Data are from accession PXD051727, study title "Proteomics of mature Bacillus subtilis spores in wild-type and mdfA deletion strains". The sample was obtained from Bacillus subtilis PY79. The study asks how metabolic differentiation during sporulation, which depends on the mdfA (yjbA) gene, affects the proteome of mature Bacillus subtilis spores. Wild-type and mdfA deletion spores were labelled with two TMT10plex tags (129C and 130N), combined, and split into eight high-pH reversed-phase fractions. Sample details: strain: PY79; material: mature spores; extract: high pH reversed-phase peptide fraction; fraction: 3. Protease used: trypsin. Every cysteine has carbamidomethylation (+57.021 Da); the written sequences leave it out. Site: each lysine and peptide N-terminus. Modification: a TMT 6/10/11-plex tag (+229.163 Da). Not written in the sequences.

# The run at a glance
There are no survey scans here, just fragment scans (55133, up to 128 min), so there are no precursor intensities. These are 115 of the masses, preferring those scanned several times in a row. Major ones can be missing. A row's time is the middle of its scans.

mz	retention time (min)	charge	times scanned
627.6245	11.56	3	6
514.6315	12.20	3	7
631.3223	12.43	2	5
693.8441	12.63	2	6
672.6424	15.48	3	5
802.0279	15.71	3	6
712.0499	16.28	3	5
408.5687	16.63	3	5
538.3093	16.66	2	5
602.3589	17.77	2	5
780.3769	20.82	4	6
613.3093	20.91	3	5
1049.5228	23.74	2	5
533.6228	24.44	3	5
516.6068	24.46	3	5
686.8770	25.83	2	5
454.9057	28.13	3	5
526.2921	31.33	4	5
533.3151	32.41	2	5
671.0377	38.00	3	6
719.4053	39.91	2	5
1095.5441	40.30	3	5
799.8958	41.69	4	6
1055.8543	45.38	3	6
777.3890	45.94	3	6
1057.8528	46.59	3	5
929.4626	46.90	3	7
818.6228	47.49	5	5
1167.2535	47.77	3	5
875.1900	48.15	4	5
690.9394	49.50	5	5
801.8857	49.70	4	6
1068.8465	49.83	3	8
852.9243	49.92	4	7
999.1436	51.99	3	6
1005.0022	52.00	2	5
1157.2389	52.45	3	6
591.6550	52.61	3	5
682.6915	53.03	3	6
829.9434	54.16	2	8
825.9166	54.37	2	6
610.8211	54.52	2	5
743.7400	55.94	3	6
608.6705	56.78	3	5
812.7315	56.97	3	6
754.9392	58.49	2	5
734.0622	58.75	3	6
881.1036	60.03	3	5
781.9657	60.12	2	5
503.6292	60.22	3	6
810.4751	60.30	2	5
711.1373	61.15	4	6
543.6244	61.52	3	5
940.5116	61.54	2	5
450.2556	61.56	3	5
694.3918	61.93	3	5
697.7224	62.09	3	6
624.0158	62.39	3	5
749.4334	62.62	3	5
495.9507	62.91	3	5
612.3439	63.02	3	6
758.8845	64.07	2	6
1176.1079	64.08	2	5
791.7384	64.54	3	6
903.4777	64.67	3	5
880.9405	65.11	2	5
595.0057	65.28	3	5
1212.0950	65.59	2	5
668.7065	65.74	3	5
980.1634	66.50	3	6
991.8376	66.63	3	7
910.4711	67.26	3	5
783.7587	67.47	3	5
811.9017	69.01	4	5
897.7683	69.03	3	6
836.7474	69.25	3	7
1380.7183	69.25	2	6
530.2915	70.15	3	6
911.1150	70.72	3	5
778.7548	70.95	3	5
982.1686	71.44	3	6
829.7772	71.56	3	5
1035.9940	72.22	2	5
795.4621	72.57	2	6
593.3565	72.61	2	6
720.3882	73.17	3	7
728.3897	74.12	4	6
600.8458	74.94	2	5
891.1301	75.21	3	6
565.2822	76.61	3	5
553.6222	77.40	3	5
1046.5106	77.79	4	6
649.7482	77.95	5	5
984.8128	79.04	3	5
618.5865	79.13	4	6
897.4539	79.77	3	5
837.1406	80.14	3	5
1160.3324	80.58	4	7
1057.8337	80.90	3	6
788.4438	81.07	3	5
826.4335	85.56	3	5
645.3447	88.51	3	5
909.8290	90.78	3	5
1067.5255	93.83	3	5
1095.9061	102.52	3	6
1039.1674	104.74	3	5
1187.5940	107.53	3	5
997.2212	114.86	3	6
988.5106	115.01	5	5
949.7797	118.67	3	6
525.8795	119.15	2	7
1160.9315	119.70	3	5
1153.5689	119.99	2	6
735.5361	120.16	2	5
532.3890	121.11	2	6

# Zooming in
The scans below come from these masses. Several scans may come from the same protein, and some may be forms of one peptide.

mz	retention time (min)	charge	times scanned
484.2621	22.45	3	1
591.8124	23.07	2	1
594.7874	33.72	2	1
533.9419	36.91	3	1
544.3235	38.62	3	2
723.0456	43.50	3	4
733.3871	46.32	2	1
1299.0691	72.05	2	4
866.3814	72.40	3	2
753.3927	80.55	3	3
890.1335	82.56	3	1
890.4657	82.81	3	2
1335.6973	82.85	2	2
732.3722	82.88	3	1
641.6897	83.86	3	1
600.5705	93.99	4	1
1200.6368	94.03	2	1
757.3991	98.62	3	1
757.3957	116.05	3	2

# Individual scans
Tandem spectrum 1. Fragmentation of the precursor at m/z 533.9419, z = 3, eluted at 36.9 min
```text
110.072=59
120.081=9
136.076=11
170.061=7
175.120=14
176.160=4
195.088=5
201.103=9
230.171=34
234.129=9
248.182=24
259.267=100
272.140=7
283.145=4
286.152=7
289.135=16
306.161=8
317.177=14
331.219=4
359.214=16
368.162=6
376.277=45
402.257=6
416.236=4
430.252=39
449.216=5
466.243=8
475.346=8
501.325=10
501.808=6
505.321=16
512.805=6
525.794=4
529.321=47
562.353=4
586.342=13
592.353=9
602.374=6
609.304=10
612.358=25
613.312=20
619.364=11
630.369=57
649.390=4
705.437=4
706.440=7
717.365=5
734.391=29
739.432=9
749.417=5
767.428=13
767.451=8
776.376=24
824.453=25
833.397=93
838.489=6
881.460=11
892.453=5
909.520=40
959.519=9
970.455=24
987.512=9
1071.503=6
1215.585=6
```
Annotation: immonium H 110.072, immonium F 120.081, immonium Y 136.076, y1 175.120, internal HG 195.088, cleaved tag 230.171, y2-17 286.152, a1 331.219, b1 359.214, internal GYF 368.162, a2 402.257, b2 430.252, y3-17 449.216, y3 466.243, a3 501.325, b3 529.321, a4 602.374, b4-18 612.358, y4 613.312, b4 630.369, a5 739.432, b5-18 749.417, b5 767.428, y5 776.376, b6 824.453, y6 833.397, a7 959.519, y7 970.455, b7 987.512, y8 1071.503
Proposed sequence: EAVTHGYFYQR (prob. 0.99)
From: Cell wall hydrolase CwlJ (cwlJ, P42249)

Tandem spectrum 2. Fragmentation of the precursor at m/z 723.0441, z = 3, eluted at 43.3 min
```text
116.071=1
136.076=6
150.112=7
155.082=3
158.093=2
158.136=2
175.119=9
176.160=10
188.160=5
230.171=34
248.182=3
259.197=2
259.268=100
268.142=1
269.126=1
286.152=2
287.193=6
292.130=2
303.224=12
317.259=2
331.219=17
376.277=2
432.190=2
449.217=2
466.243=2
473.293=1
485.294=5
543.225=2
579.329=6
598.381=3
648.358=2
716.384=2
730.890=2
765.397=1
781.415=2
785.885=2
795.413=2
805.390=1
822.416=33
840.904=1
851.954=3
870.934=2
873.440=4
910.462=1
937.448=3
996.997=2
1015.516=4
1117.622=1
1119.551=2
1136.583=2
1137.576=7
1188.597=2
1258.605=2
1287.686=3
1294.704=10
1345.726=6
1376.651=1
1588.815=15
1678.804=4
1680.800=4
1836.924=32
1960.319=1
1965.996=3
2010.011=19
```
Annotation: immonium Y 136.076, internal PG 155.082, y1-17 158.093, y1 175.119, cleaved tag 230.171, y2-17 286.152, internal YQ 292.130, a1 303.224, b1 331.219, y3-17 449.217, y3 466.243, internal DK 473.293, b3 485.294, internal PGICD 543.225, y4 579.329, b4 598.381, y6 765.397, y7-17 805.390, y7 822.416, b6 873.440, y14-17^2 910.462, y8 937.448, y9 1294.704, b8 1345.726, b11 1588.815, y14 1836.924
Proposed sequence: TPGICDKDGGELYQR (prob. 0.99)
From: Adenylate kinase (adk, P16304)

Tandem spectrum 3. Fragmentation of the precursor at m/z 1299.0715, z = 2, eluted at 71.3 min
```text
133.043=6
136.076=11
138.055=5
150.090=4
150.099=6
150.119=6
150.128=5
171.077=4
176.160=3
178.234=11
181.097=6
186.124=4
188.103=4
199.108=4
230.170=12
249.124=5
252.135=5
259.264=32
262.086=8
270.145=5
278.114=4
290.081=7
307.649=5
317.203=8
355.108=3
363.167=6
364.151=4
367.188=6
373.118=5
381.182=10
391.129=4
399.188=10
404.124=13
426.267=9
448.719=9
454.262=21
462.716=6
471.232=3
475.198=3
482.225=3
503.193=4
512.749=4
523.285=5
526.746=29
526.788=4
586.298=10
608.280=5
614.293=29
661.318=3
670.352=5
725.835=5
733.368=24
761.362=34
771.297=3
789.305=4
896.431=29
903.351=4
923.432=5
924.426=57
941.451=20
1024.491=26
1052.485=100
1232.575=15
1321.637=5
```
Annotation: immonium C(cam) 133.043, immonium Y 136.076, internal PT-18 181.097, internal PT 199.108, cleaved tag 230.170, y2-18 249.124, internal PTA-18 252.135, internal TC 262.086, internal PTA 270.145, internal YN 278.114, internal CE 290.081, b1 317.203, y3-18 363.167, y3-17 364.151, internal ETC-18 373.118, y3 381.182, internal ETC 391.129, internal PTAE 399.188, internal CEN 404.124, a2 426.267, b2 454.262, internal CENV 503.193, a3 586.298, b3 614.293, b9^2 661.318, b10^2 725.835, a4 733.368, b4 761.362, a5 896.431, b5 924.426, a6 1024.491, b6 1052.485, b8-18 1232.575
Proposed sequence: SHCFYQPTAETCENVYNTF (prob. 0.99)
From: Cell wall hydrolase CwlJ (cwlJ, P42249)

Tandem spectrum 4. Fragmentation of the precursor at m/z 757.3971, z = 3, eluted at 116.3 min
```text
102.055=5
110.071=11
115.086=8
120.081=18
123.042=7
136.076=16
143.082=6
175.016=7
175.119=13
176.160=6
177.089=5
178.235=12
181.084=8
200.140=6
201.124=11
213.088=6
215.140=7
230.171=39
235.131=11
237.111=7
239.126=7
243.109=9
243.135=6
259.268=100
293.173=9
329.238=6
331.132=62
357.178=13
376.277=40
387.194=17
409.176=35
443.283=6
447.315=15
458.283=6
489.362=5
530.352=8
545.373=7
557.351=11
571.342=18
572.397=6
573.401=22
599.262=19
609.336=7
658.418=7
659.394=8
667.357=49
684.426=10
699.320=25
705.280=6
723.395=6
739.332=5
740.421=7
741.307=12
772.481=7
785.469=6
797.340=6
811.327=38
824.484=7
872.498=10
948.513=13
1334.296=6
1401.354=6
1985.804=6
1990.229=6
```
Annotation: immonium E 102.055, immonium Y 136.076, y1 175.119, cleaved tag 230.171, b2 458.283, b3 557.351, y5 609.336, b5 785.469, b6 872.498
Proposed sequence: DLVIDSIAETM[Oxidation]DLYGITR (prob. 0.90)
From: HTH-type transcriptional repressor GbsR (gbsR, P71015)

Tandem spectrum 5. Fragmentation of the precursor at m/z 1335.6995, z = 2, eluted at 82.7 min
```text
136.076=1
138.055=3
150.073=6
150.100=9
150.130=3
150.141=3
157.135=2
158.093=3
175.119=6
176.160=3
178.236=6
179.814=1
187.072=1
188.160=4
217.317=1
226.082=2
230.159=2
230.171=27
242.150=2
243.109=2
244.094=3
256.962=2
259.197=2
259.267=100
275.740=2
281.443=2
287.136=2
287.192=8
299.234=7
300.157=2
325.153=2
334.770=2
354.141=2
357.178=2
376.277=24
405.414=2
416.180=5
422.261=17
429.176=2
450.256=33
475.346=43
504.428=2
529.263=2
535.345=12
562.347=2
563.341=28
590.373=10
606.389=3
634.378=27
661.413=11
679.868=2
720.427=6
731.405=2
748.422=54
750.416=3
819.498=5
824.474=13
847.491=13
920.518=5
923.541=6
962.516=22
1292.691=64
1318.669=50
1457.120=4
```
Annotation: immonium Y 136.076, internal AD 187.072, cleaved tag 230.171, internal IQ 242.150, internal QD 244.094, a1 259.197, b1 287.192, internal QDI 357.178, y1 376.277, a2 422.261, internal N[Deamidated]GQQ 429.176, b2 450.256, y2 475.346, a3 535.345, b3 563.341, y3 590.373, b4 634.378, y4 661.413, a5 720.427, b5 748.422, a6 819.498, y5 824.474, b6 847.491, y6 923.541, b7 962.516
Proposed sequence: GYLANVN[Deamidated]GQQDIQDVYADVK via the M+1 peak (prob. 0.90)
From: Adenylate kinase (adk, P16304)

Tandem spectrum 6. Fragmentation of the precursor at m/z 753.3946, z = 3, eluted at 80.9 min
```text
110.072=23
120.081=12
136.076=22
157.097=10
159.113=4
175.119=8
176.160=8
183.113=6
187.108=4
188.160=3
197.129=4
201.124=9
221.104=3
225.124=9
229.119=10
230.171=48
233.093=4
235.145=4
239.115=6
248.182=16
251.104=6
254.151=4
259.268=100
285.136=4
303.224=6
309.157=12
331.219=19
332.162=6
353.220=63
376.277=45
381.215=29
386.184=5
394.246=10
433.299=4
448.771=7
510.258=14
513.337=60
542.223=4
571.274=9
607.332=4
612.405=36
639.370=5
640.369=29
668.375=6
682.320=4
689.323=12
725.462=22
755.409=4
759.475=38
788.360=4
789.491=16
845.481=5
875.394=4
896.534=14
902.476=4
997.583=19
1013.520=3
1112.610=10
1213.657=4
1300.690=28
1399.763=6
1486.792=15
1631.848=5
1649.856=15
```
Annotation: none made
Proposed sequence: no peptide assigned

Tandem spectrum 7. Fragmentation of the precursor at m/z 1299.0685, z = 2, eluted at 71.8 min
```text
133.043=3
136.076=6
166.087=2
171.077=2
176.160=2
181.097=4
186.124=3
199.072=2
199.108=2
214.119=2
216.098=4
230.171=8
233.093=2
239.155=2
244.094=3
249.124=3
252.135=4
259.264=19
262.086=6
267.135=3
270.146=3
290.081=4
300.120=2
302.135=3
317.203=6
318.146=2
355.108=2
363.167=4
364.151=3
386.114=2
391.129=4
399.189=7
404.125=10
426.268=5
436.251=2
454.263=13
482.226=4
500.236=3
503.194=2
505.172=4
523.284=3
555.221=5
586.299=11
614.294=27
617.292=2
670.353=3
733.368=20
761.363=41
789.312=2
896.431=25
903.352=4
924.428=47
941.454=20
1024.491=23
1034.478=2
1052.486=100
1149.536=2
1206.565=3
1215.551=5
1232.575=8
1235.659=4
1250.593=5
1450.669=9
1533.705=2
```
The same precursor as scan 3. The peaks in common include that scan's b1, b2, b3, b4, b5 and b6.
Annotation: immonium C(cam) 133.043, immonium Y 136.076, y1 166.087, internal PT-18 181.097, internal NV-28 186.124, internal PT 199.108, internal NV 214.119, internal NT 216.098, cleaved tag 230.171, internal EN 244.094, y2-18 249.124, internal PTA-18 252.135, internal TC 262.086, y2 267.135, internal PTA 270.146, internal CE 290.081, internal TAE 302.135, b1 317.203, y3-18 363.167, y3-17 364.151, internal CEN-18 386.114, internal ETC 391.129, internal PTAE 399.189, internal CEN 404.125, a2 426.268, b2-18 436.251, b2 454.263, internal PTAET 500.236, internal CENV 503.194, internal TCEN 505.172, a3 586.299, b3 614.294, a4 733.368, b4 761.363, a5 896.431, b5 924.428, a6 1024.491, b6-18 1034.478, b6 1052.486, b7 1149.536, b8-18 1232.575, b8 1250.593, b10 1450.669, b11-18 1533.705
Proposed sequence: SHCFYQPTAETCENVYNTF (prob. 0.99)
From: Cell wall hydrolase CwlJ (cwlJ, P42249)

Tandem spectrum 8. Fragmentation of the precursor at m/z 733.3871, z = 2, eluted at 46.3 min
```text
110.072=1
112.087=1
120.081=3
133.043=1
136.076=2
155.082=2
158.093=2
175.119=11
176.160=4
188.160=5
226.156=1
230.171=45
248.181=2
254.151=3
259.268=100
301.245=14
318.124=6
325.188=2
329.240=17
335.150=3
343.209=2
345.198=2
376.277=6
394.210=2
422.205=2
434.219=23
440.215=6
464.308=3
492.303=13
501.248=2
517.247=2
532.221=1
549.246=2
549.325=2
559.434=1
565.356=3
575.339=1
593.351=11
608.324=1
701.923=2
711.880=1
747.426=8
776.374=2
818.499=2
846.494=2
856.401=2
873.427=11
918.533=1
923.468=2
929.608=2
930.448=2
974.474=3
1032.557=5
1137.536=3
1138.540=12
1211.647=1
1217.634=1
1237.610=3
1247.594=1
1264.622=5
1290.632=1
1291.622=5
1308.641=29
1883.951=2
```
Annotation: immonium R-17 112.087, immonium C(cam) 133.043, immonium Y 136.076, y1-17 158.093, y1 175.119, cleaved tag 230.171, internal PGV 254.151, a1 301.245, y2-17 318.124, internal PGVA 325.188, b1 329.240, y2 335.150, y3 434.219, internal PGVAD 440.215, a2 464.308, b2 492.303, y4-17 532.221, y4 549.246, a3 565.356, b3-18 575.339, b3 593.351, b5 747.426, y7 776.374, a6 818.499, b6 846.494, y8-17 856.401, y8 873.427, y9 974.474, b8 1032.557, y10 1137.536
Proposed sequence: VYTPGVADVCR (prob. 0.99)
From: NAD-dependent malic enzyme 1 (mleA, P54572)

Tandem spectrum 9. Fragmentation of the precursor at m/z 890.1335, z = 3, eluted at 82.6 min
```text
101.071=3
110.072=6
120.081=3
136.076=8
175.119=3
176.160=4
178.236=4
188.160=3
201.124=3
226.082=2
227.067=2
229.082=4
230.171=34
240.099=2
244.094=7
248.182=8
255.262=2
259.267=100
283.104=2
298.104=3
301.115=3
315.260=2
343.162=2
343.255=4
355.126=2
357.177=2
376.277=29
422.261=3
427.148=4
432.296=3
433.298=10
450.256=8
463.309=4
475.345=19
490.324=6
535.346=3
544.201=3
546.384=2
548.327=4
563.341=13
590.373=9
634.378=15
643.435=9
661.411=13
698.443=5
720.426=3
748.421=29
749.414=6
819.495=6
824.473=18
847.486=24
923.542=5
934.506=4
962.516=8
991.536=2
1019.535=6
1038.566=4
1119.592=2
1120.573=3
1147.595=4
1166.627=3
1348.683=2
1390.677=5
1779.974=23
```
Annotation: immonium Q 101.071, immonium Y 136.076, cleaved tag 230.171, internal QDV 343.162, internal QDI 357.177, y1 376.277, a2 422.261, b2 450.256, y2 475.345, a3 535.346, b3 563.341, y3 590.373, b4 634.378, y4 661.411, a5 720.426, b5 748.421, a6 819.495, y5 824.473, b6 847.486, y6 923.542, y7 1038.566, y8 1166.627
Proposed sequence: GYLANVNGQQDIQDVYADVK (prob. 0.99)
From: Adenylate kinase (adk, P16304)

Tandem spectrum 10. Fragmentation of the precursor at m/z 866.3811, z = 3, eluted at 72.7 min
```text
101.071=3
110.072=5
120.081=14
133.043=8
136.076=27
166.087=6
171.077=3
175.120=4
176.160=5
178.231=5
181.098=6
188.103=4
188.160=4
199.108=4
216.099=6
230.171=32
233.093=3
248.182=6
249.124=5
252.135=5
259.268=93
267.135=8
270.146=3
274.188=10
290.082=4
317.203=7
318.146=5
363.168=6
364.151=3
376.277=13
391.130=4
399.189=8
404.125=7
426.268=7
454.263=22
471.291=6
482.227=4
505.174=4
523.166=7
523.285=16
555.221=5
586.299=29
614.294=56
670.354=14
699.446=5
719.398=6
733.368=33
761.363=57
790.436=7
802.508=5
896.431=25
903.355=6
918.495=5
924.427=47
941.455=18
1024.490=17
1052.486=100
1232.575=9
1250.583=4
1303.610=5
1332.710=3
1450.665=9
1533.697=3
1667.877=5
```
Same neutral mass as scan 7, in a different charge state. Recurring here: that scan's b3, b4, b5, b6, b8, b10, y1 and y2.
Annotation: immonium Q 101.071, immonium H 110.072, immonium F 120.081, immonium C(cam) 133.043, immonium Y 136.076, y1 166.087, internal PT-18 181.098, internal NT-28 188.103, internal PT 199.108, internal NT 216.099, cleaved tag 230.171, y2-18 249.124, internal PTA-18 252.135, y2 267.135, internal PTA 270.146, internal CE 290.082, b1 317.203, y3-18 363.168, y3-17 364.151, internal ETC 391.130, internal PTAE 399.189, internal CEN 404.125, a2 426.268, b2 454.263, internal TCEN 505.174, a3 586.299, b3 614.294, a4 733.368, b4 761.363, a5 896.431, b5 924.427, a6 1024.490, b6 1052.486, b8-18 1232.575, b8 1250.583, b9-18 1303.610, b10 1450.665, b11-18 1533.697
Proposed sequence: SHCFYQPTAETCENVYNTF (prob. 0.99)
From: Cell wall hydrolase CwlJ (cwlJ, P42249)

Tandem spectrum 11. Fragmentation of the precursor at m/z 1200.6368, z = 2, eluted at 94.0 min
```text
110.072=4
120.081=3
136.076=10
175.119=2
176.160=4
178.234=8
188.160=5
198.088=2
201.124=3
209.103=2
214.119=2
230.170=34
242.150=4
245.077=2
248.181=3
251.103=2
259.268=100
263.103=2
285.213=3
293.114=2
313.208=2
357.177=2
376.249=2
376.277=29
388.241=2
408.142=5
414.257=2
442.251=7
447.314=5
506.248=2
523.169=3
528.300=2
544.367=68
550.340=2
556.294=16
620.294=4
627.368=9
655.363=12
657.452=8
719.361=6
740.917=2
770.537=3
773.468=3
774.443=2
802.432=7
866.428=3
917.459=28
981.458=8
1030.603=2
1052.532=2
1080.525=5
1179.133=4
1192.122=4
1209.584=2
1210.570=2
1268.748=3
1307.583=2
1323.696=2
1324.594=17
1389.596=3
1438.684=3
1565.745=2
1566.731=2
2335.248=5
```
Annotation: immonium F 120.081, immonium Y 136.076, cleaved tag 230.170, internal DIQ 357.177, y1 376.277, internal DYE 408.142, b2-64 442.251, y2 447.314, b2 506.248, internal DYED 523.169, y3 544.367, b3-64 556.294, b3 620.294, b4-64 655.363, y4 657.452, b4 719.361, y5 770.537, b5-64 802.432, b5 866.428, b6-64 917.459, b6 981.458, b7-64 1080.525, b9-64 1324.594, b11-64 1565.745
Proposed sequence: M[Oxidation]ENVFDYEDIQLIPAK via the M+1 peak (prob. 0.98)
From: GMP reductase (guaC, O05269)

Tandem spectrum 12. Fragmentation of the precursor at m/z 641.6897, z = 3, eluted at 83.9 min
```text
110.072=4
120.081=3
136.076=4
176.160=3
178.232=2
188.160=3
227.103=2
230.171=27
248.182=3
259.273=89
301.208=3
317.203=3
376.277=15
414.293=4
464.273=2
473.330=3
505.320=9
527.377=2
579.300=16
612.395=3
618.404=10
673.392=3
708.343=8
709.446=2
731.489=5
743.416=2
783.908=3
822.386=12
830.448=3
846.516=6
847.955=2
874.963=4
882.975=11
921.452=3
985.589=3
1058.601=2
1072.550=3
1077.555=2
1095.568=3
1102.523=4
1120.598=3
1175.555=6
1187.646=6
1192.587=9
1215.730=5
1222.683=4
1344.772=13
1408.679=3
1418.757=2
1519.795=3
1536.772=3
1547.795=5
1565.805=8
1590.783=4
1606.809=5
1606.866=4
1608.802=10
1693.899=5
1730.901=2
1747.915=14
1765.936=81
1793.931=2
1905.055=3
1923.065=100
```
Annotation: immonium F 120.081, cleaved tag 230.171, b1 317.203, y1 376.277, b2 464.273, y2 505.320, b3 579.300, y3 618.404, b4 708.343, y4 731.489, b5 822.386, y5 846.516, b6 921.452, y6-17 985.589, b7 1077.555, b8-17 1175.555, b8 1192.587, y8 1215.730, y9 1344.772, b10 1418.757, a11 1519.795, b11 1547.795, y11 1606.866, parent 1923.065
Proposed sequence: SFDENVRDILEK (prob. 0.99)
From: Putative amidohydrolase YhaA (yhaA, O07598)

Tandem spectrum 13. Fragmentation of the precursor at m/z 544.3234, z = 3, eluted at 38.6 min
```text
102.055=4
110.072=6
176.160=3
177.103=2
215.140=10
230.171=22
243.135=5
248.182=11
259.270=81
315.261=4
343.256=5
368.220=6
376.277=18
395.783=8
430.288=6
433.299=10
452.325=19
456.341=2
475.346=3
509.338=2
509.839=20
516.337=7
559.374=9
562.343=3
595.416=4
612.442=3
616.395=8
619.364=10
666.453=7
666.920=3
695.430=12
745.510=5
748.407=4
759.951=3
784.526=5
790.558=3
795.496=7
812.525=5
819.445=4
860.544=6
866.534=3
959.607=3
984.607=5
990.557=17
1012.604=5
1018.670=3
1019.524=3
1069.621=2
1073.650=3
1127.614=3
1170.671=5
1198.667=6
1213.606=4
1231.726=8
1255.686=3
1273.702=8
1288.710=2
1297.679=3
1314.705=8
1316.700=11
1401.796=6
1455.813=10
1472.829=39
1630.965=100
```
Annotation: immonium E 102.055, cleaved tag 230.171, a1 315.261, b1 343.256, y1 376.277, y2 433.299, b2 456.341, y3 562.343, b3-17 595.416, b3 612.442, y4 619.364, b4-17 666.453, y5 748.407, a5 784.526, b5-17 795.496, b5 812.525, y6 819.445, b6-17 866.534, a7 984.607, b7 1012.604, y8 1019.524, b8 1069.621, a9 1170.671, b9 1198.667, b10 1255.686, y10 1288.710, parent 1630.965
Proposed sequence: LLRAEAEGEGK (prob. 0.99)
From: Cell wall hydrolase CwlJ (cwlJ, P42249)

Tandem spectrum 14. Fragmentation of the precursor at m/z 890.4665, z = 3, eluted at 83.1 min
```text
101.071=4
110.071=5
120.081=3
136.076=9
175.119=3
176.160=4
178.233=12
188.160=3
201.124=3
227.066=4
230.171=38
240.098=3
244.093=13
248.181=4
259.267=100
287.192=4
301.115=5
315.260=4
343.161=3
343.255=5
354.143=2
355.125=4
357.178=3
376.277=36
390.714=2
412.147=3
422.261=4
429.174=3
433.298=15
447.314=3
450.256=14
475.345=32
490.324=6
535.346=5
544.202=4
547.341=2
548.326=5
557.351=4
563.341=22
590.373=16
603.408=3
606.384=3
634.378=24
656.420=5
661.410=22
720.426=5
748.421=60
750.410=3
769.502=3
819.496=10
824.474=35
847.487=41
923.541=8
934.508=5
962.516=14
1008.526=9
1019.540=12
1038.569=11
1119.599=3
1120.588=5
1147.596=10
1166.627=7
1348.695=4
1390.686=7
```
Relative to scan 9, this peptide measures about 1.00 Da heavier. The peaks in common include that scan's y1, y2, y3, y4, y5, y6, y7 and y8.
Annotation: immonium Q 101.071, immonium Y 136.076, cleaved tag 230.171, internal QD 244.093, b1 287.192, internal N[Deamidated]GQ 301.115, internal QDV 343.161, internal QDI 357.178, y1 376.277, a2 422.261, internal N[Deamidated]GQQ 429.174, b2 450.256, y2 475.345, a3 535.346, b3 563.341, y3 590.373, a4 606.384, b4 634.378, y4 661.410, a5 720.426, b5 748.421, a6 819.496, y5 824.474, b6 847.487, y6 923.541, b7 962.516, b8 1019.540, y7 1038.569, a9 1119.599, b9 1147.596, y8 1166.627, b11 1390.686
Proposed sequence: GYLANVN[Deamidated]GQQDIQDVYADVK (prob. 0.99)
From: Adenylate kinase (adk, P16304)

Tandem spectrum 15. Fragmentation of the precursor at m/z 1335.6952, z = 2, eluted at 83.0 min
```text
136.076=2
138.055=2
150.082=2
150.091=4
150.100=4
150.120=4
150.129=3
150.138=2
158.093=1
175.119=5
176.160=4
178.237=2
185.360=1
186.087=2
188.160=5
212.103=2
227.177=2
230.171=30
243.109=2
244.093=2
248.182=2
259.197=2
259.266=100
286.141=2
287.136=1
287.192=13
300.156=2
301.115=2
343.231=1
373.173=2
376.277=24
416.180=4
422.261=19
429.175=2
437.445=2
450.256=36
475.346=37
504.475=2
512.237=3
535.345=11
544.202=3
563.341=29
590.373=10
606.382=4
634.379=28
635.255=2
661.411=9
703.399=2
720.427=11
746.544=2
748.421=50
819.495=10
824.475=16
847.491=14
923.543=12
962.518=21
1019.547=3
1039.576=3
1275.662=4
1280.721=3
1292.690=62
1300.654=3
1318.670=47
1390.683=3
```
Annotation: immonium Y 136.076, internal AN-28 158.093, internal AN 186.087, cleaved tag 230.171, internal QD 244.093, a1 259.197, internal ADV 286.141, b1 287.192, internal N[Deamidated]GQ 301.115, y1 376.277, a2 422.261, internal N[Deamidated]GQQ 429.175, b2 450.256, y2 475.346, a3 535.345, b3 563.341, y3 590.373, a4 606.382, b4 634.379, y4 661.411, a5 720.427, b5 748.421, a6 819.495, y5 824.475, b6 847.491, y6 923.543, b7 962.518, b8 1019.547, b10 1275.662, b11 1390.683
Proposed sequence: GYLANVN[Deamidated]GQQDIQDVYADVK via the M+1 peak (prob. 0.90)
From: Adenylate kinase (adk, P16304)

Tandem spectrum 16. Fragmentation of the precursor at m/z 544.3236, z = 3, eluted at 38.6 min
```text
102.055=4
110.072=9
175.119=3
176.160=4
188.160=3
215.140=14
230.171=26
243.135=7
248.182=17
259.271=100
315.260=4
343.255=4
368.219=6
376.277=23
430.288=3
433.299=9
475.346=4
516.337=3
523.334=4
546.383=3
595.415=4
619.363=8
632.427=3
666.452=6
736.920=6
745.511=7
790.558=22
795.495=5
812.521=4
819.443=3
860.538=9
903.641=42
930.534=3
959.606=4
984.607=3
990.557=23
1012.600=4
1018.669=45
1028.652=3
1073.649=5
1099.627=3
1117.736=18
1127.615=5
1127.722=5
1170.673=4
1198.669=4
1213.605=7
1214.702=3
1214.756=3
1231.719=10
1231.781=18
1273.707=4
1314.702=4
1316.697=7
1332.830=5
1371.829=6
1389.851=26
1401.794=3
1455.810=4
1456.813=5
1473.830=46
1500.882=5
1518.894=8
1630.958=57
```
Same precursor as scan 13 and at about the same time. Shared peaks include scan 13's b1, b5, b7, b9, y1, y2, y4 and y6.
Annotation: immonium E 102.055, cleaved tag 230.171, a1 315.260, b1 343.255, y1 376.277, y2 433.299, b3-17 595.415, y4 619.363, b4-17 666.452, b5-17 795.495, b5 812.521, y6 819.443, a7 984.607, b7 1012.600, a9 1170.673, b9 1198.669, parent 1630.958
Proposed sequence: LLRAEAEGEGK (prob. 0.90)
From: Cell wall hydrolase CwlJ (cwlJ, P42249)

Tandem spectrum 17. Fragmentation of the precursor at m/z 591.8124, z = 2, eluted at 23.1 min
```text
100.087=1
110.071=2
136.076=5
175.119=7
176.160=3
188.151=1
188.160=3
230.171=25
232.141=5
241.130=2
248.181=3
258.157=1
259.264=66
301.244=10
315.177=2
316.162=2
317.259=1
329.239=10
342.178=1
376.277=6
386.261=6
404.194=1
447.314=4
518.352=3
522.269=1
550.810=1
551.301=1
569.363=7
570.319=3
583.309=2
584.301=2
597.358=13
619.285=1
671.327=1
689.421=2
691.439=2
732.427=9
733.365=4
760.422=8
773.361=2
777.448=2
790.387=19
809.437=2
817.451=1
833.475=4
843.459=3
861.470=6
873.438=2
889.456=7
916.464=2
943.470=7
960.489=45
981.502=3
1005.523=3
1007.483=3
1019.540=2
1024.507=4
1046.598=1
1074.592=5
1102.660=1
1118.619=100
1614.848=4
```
Annotation: immonium Y 136.076, y1 175.119, cleaved tag 230.171, y2-64 258.157, a1 301.244, b1 329.239, b2 386.261, y4-64 522.269, a4 569.363, b4 597.358, a5 732.427, y6-64 733.365, b5 760.422, y7-64 790.387, a6 833.475, b6-18 843.459, b6 861.470
Proposed sequence: VGPNYTM[Oxidation]R (prob. 0.90)
From: NAD-dependent malic enzyme 1 (mleA, P54572)

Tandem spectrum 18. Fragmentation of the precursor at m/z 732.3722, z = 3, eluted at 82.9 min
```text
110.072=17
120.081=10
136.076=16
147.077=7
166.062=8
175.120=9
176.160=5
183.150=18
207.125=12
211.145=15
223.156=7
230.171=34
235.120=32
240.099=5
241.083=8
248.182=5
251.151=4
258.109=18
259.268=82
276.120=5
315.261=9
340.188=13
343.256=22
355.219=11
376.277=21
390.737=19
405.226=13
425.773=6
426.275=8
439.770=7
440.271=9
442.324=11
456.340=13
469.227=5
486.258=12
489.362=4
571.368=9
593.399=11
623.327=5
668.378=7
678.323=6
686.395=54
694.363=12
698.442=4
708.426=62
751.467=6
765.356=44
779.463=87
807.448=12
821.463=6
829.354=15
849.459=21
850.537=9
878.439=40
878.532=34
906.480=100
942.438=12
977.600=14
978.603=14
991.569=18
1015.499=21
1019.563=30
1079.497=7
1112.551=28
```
Annotation: immonium H 110.072, immonium F 120.081, immonium Y 136.076, y1 175.120, cleaved tag 230.171, a1 315.261, b1 343.256, y3-64 405.226, b2 442.324, y3 469.227, b3 571.368, b4-18 668.378, y6-64 678.323, b4 686.395, y7-64 765.356, a5 821.463, y7 829.354, b5 849.459, y8-64 878.439, b6 906.480, y8 942.438, a7 991.569, y9-64 1015.499, b7 1019.563, y9 1079.497, y10-64 1112.551
Proposed sequence: IVEDYGIPHISTGDM[Oxidation]FR (prob. 0.99)
From: Adenylate kinase (adk, P16304)
Apparently also in the isolation window: LLHDAVVPLEQ (2+), giving y1 147.077, y2 276.120, b2 456.340, y4 486.258, b3 593.399, b4 708.426, b5 779.463, b6 878.532, b7 977.600

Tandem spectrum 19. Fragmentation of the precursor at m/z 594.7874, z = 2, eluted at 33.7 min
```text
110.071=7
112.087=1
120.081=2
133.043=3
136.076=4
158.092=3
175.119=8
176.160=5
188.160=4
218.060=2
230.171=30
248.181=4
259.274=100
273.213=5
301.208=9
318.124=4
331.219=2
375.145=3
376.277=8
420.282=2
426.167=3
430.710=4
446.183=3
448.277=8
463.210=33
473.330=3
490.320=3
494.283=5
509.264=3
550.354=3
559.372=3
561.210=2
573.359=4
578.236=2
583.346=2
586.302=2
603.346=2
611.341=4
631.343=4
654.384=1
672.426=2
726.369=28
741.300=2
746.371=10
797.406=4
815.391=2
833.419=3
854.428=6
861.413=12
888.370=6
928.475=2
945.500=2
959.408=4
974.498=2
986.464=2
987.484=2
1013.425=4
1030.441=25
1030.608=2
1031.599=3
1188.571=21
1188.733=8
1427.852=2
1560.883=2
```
Annotation: immonium R-17 112.087, immonium F 120.081, immonium C(cam) 133.043, immonium Y 136.076, y1-17 158.092, y1 175.119, cleaved tag 230.171, a1 273.213, b1 301.208, y2-17 318.124, y3-17 375.145, a2 420.282, internal FYD 426.167, y4-17 446.183, b2 448.277, y4 463.210, y5-17 561.210, y5 578.236, a3 583.346, b3 611.341, b4 726.369, y6 741.300, b5 797.406, b6 854.428, y7 888.370, parent 1188.571
Proposed sequence: AFYDAGCR (prob. 0.99)
From: Uncharacterized protein YxjH (yxjH, P42319)

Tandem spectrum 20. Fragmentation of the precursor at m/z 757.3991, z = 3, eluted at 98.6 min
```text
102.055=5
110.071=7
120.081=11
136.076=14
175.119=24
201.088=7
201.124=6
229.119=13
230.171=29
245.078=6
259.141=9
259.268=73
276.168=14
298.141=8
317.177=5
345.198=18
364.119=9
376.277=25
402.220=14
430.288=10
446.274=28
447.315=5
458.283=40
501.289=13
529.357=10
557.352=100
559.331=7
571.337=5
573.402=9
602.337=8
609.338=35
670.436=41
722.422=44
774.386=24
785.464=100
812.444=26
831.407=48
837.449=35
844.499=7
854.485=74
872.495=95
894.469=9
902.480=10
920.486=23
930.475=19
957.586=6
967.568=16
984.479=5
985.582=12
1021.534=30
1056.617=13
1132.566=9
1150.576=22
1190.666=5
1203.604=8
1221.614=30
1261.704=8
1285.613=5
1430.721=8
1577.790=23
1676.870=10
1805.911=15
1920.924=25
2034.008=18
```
The same precursor as scan 4, but 18 min earlier. Shared peaks include scan 4's b2, b3, b5, b6, y1 and y5.
Annotation: immonium E 102.055, immonium Y 136.076, y1 175.119, internal AE 201.088, internal SI 201.124, internal ID 229.119, cleaved tag 230.171, y2-17 259.141, y2 276.168, b1 345.198, internal TM[Oxidation]D 364.119, a2 430.288, y4 446.274, b2 458.283, a3 529.357, b3 557.352, y5 609.338, b4 670.436, y6 722.422, b5 785.464, y7 837.449, a6 844.499, b6-18 854.485, b6 872.495, y8-64 920.486, a7 957.586, b7-18 967.568, y8 984.479, b7 985.582, y9-64 1021.534, b8 1056.617, y10-64 1150.576, y11-64 1221.614, y11 1285.613
Proposed sequence: DLVIDSIAETM[Oxidation]DLYGITR (prob. 0.99)
From: HTH-type transcriptional repressor GbsR (gbsR, P71015)

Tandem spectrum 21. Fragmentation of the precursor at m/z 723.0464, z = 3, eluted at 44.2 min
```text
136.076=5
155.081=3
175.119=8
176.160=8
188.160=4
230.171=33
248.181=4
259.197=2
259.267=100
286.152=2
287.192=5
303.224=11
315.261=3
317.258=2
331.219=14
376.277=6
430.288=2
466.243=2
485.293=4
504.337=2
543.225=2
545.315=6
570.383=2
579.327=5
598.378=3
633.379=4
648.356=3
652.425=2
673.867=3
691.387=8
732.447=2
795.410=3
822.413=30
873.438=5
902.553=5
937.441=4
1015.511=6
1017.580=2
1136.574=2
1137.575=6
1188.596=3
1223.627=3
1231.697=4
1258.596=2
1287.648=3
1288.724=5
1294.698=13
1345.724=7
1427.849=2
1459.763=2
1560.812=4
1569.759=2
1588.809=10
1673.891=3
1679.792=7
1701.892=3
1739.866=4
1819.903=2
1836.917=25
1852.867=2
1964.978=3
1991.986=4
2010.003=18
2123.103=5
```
Same precursor as scan 2. Shared peaks include that scan's b11, y1, y3, y4, y7, y8, y9 and y14.
Annotation: immonium Y 136.076, y1 175.119, cleaved tag 230.171, y2-17 286.152, a1 303.224, b1 331.219, y3 466.243, b3 485.293, internal PGICD 543.225, a4 570.383, y4 579.327, b4 598.378, y7 822.413, b6 873.438, y8 937.441, y9 1294.698, b8 1345.724, b10 1459.763, a11 1560.812, y11 1569.759, b11 1588.809, a12 1673.891, b12 1701.892, y13 1739.866, y14-17 1819.903, y14 1836.917
Proposed sequence: TPGICDKDGGELYQR (prob. 0.99)
From: Adenylate kinase (adk, P16304)

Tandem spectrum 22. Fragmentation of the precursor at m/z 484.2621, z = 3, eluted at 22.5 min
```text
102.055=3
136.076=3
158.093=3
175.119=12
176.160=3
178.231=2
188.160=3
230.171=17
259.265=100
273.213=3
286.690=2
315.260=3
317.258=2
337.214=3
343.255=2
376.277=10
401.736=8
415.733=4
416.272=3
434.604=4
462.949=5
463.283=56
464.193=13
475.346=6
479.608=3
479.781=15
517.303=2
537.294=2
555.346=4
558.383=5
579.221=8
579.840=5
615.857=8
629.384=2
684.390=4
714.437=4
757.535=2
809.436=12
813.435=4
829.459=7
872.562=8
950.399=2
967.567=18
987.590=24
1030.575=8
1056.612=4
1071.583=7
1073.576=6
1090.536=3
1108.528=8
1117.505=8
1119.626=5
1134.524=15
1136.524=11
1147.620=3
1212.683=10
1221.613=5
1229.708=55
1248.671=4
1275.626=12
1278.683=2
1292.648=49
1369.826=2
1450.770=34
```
Annotation: immonium E 102.055, y1-17 158.093, y1 175.119, cleaved tag 230.171, a1 315.260, b1 343.255, y3 464.193, y4 579.221, b3 757.535, b4 872.562, b5 987.590, y7 1108.528, a6 1119.626, b6 1147.620, parent 1450.770
Proposed sequence: LGKDDCER (prob. 0.90)
From: Adenylate kinase (adk, P16304)

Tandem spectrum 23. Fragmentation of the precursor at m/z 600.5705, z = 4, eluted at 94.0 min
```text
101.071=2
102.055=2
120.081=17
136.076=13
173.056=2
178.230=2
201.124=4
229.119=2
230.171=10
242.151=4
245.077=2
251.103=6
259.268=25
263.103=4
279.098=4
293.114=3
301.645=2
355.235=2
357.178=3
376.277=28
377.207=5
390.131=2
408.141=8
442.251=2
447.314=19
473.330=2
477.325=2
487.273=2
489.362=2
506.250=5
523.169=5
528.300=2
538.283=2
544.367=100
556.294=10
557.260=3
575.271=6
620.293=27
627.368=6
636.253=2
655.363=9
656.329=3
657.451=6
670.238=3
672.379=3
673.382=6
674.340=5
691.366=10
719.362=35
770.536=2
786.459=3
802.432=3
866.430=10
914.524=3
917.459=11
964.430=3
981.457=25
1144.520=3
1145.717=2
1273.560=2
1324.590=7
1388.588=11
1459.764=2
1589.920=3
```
Annotation: immonium Q 101.071, immonium E 102.055, immonium F 120.081, immonium Y 136.076, internal DI-28 201.124, internal DI 229.119, cleaved tag 230.171, internal IQ 242.151, internal ED 245.077, internal DY-28 251.103, internal FD 263.103, internal DY 279.098, internal YE 293.114, internal IQL 355.235, internal DIQ 357.178, y1 376.277, b1 377.207, internal DYE-18 390.131, internal DYE 408.141, b2-64 442.251, y2 447.314, b2 506.250, internal DYED 523.169, y3 544.367, b3-64 556.294, b3 620.293, b4-64 655.363, y4 657.451, a4 691.366, b4 719.362, y5 770.536, b5-64 802.432, b5 866.430, b6-64 917.459, b6-17 964.430, b6 981.457, b7 1144.520, b8 1273.560, b9-64 1324.590, b9 1388.588
Proposed sequence: M[Oxidation]ENVFDYEDIQLIPAK (prob. 0.99)
From: GMP reductase (guaC, O05269)

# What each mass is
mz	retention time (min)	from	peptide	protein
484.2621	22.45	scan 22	LGKDDCER	adk
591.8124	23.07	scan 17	VGPNYTM[Oxidation]R	mleA
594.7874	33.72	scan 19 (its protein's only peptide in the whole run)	AFYDAGCR	yxjH (rests on one peptide)
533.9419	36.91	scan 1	EAVTHGYFYQR	cwlJ
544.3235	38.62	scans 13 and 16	LLRAEAEGEGK	cwlJ
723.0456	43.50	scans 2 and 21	TPGICDKDGGELYQR	adk
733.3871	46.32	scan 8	VYTPGVADVCR	mleA
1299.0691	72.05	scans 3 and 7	SHCFYQPTAETCENVYNTF	cwlJ
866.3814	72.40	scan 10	SHCFYQPTAETCENVYNTF	cwlJ
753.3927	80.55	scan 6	unknown	-
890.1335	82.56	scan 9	GYLANVNGQQDIQDVYADVK	adk
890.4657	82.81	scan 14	GYLANVN[Deamidated]GQQDIQDVYADVK	adk
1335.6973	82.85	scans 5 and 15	GYLANVN[Deamidated]GQQDIQDVYADVK via the M+1 peak	adk
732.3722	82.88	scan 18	IVEDYGIPHISTGDM[Oxidation]FR	adk
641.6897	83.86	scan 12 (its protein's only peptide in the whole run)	SFDENVRDILEK	yhaA (rests on one peptide)
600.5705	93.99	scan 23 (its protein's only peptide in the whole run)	M[Oxidation]ENVFDYEDIQLIPAK	guaC (rests on one peptide)
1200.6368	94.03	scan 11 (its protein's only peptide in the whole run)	M[Oxidation]ENVFDYEDIQLIPAK via the M+1 peak	guaC (rests on one peptide)
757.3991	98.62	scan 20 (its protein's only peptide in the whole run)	DLVIDSIAETM[Oxidation]DLYGITR	gbsR (rests on one peptide)
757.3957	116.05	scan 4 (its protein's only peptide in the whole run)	DLVIDSIAETM[Oxidation]DLYGITR	gbsR (rests on one peptide)

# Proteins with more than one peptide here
- Scans 1, 3, 7, 10, 13 and 16: 3 peptides of Cell wall hydrolase CwlJ (cwlJ, P42249). These scans cover residues 17-27, 65-75 and 124-142 of its 142 residues.
- Scans 2, 5, 9, 14, 15, 18, 21 and 22: 4 peptides of Adenylate kinase (adk, P16304). These scans cover residues 20-36, 72-79, 146-160 and 190-209 of its 217 residues.
- Scans 8 and 17: 2 peptides of NAD-dependent malic enzyme 1 (mleA, P54572). These scans cover residues 43-50 and 111-121 of its 439 residues.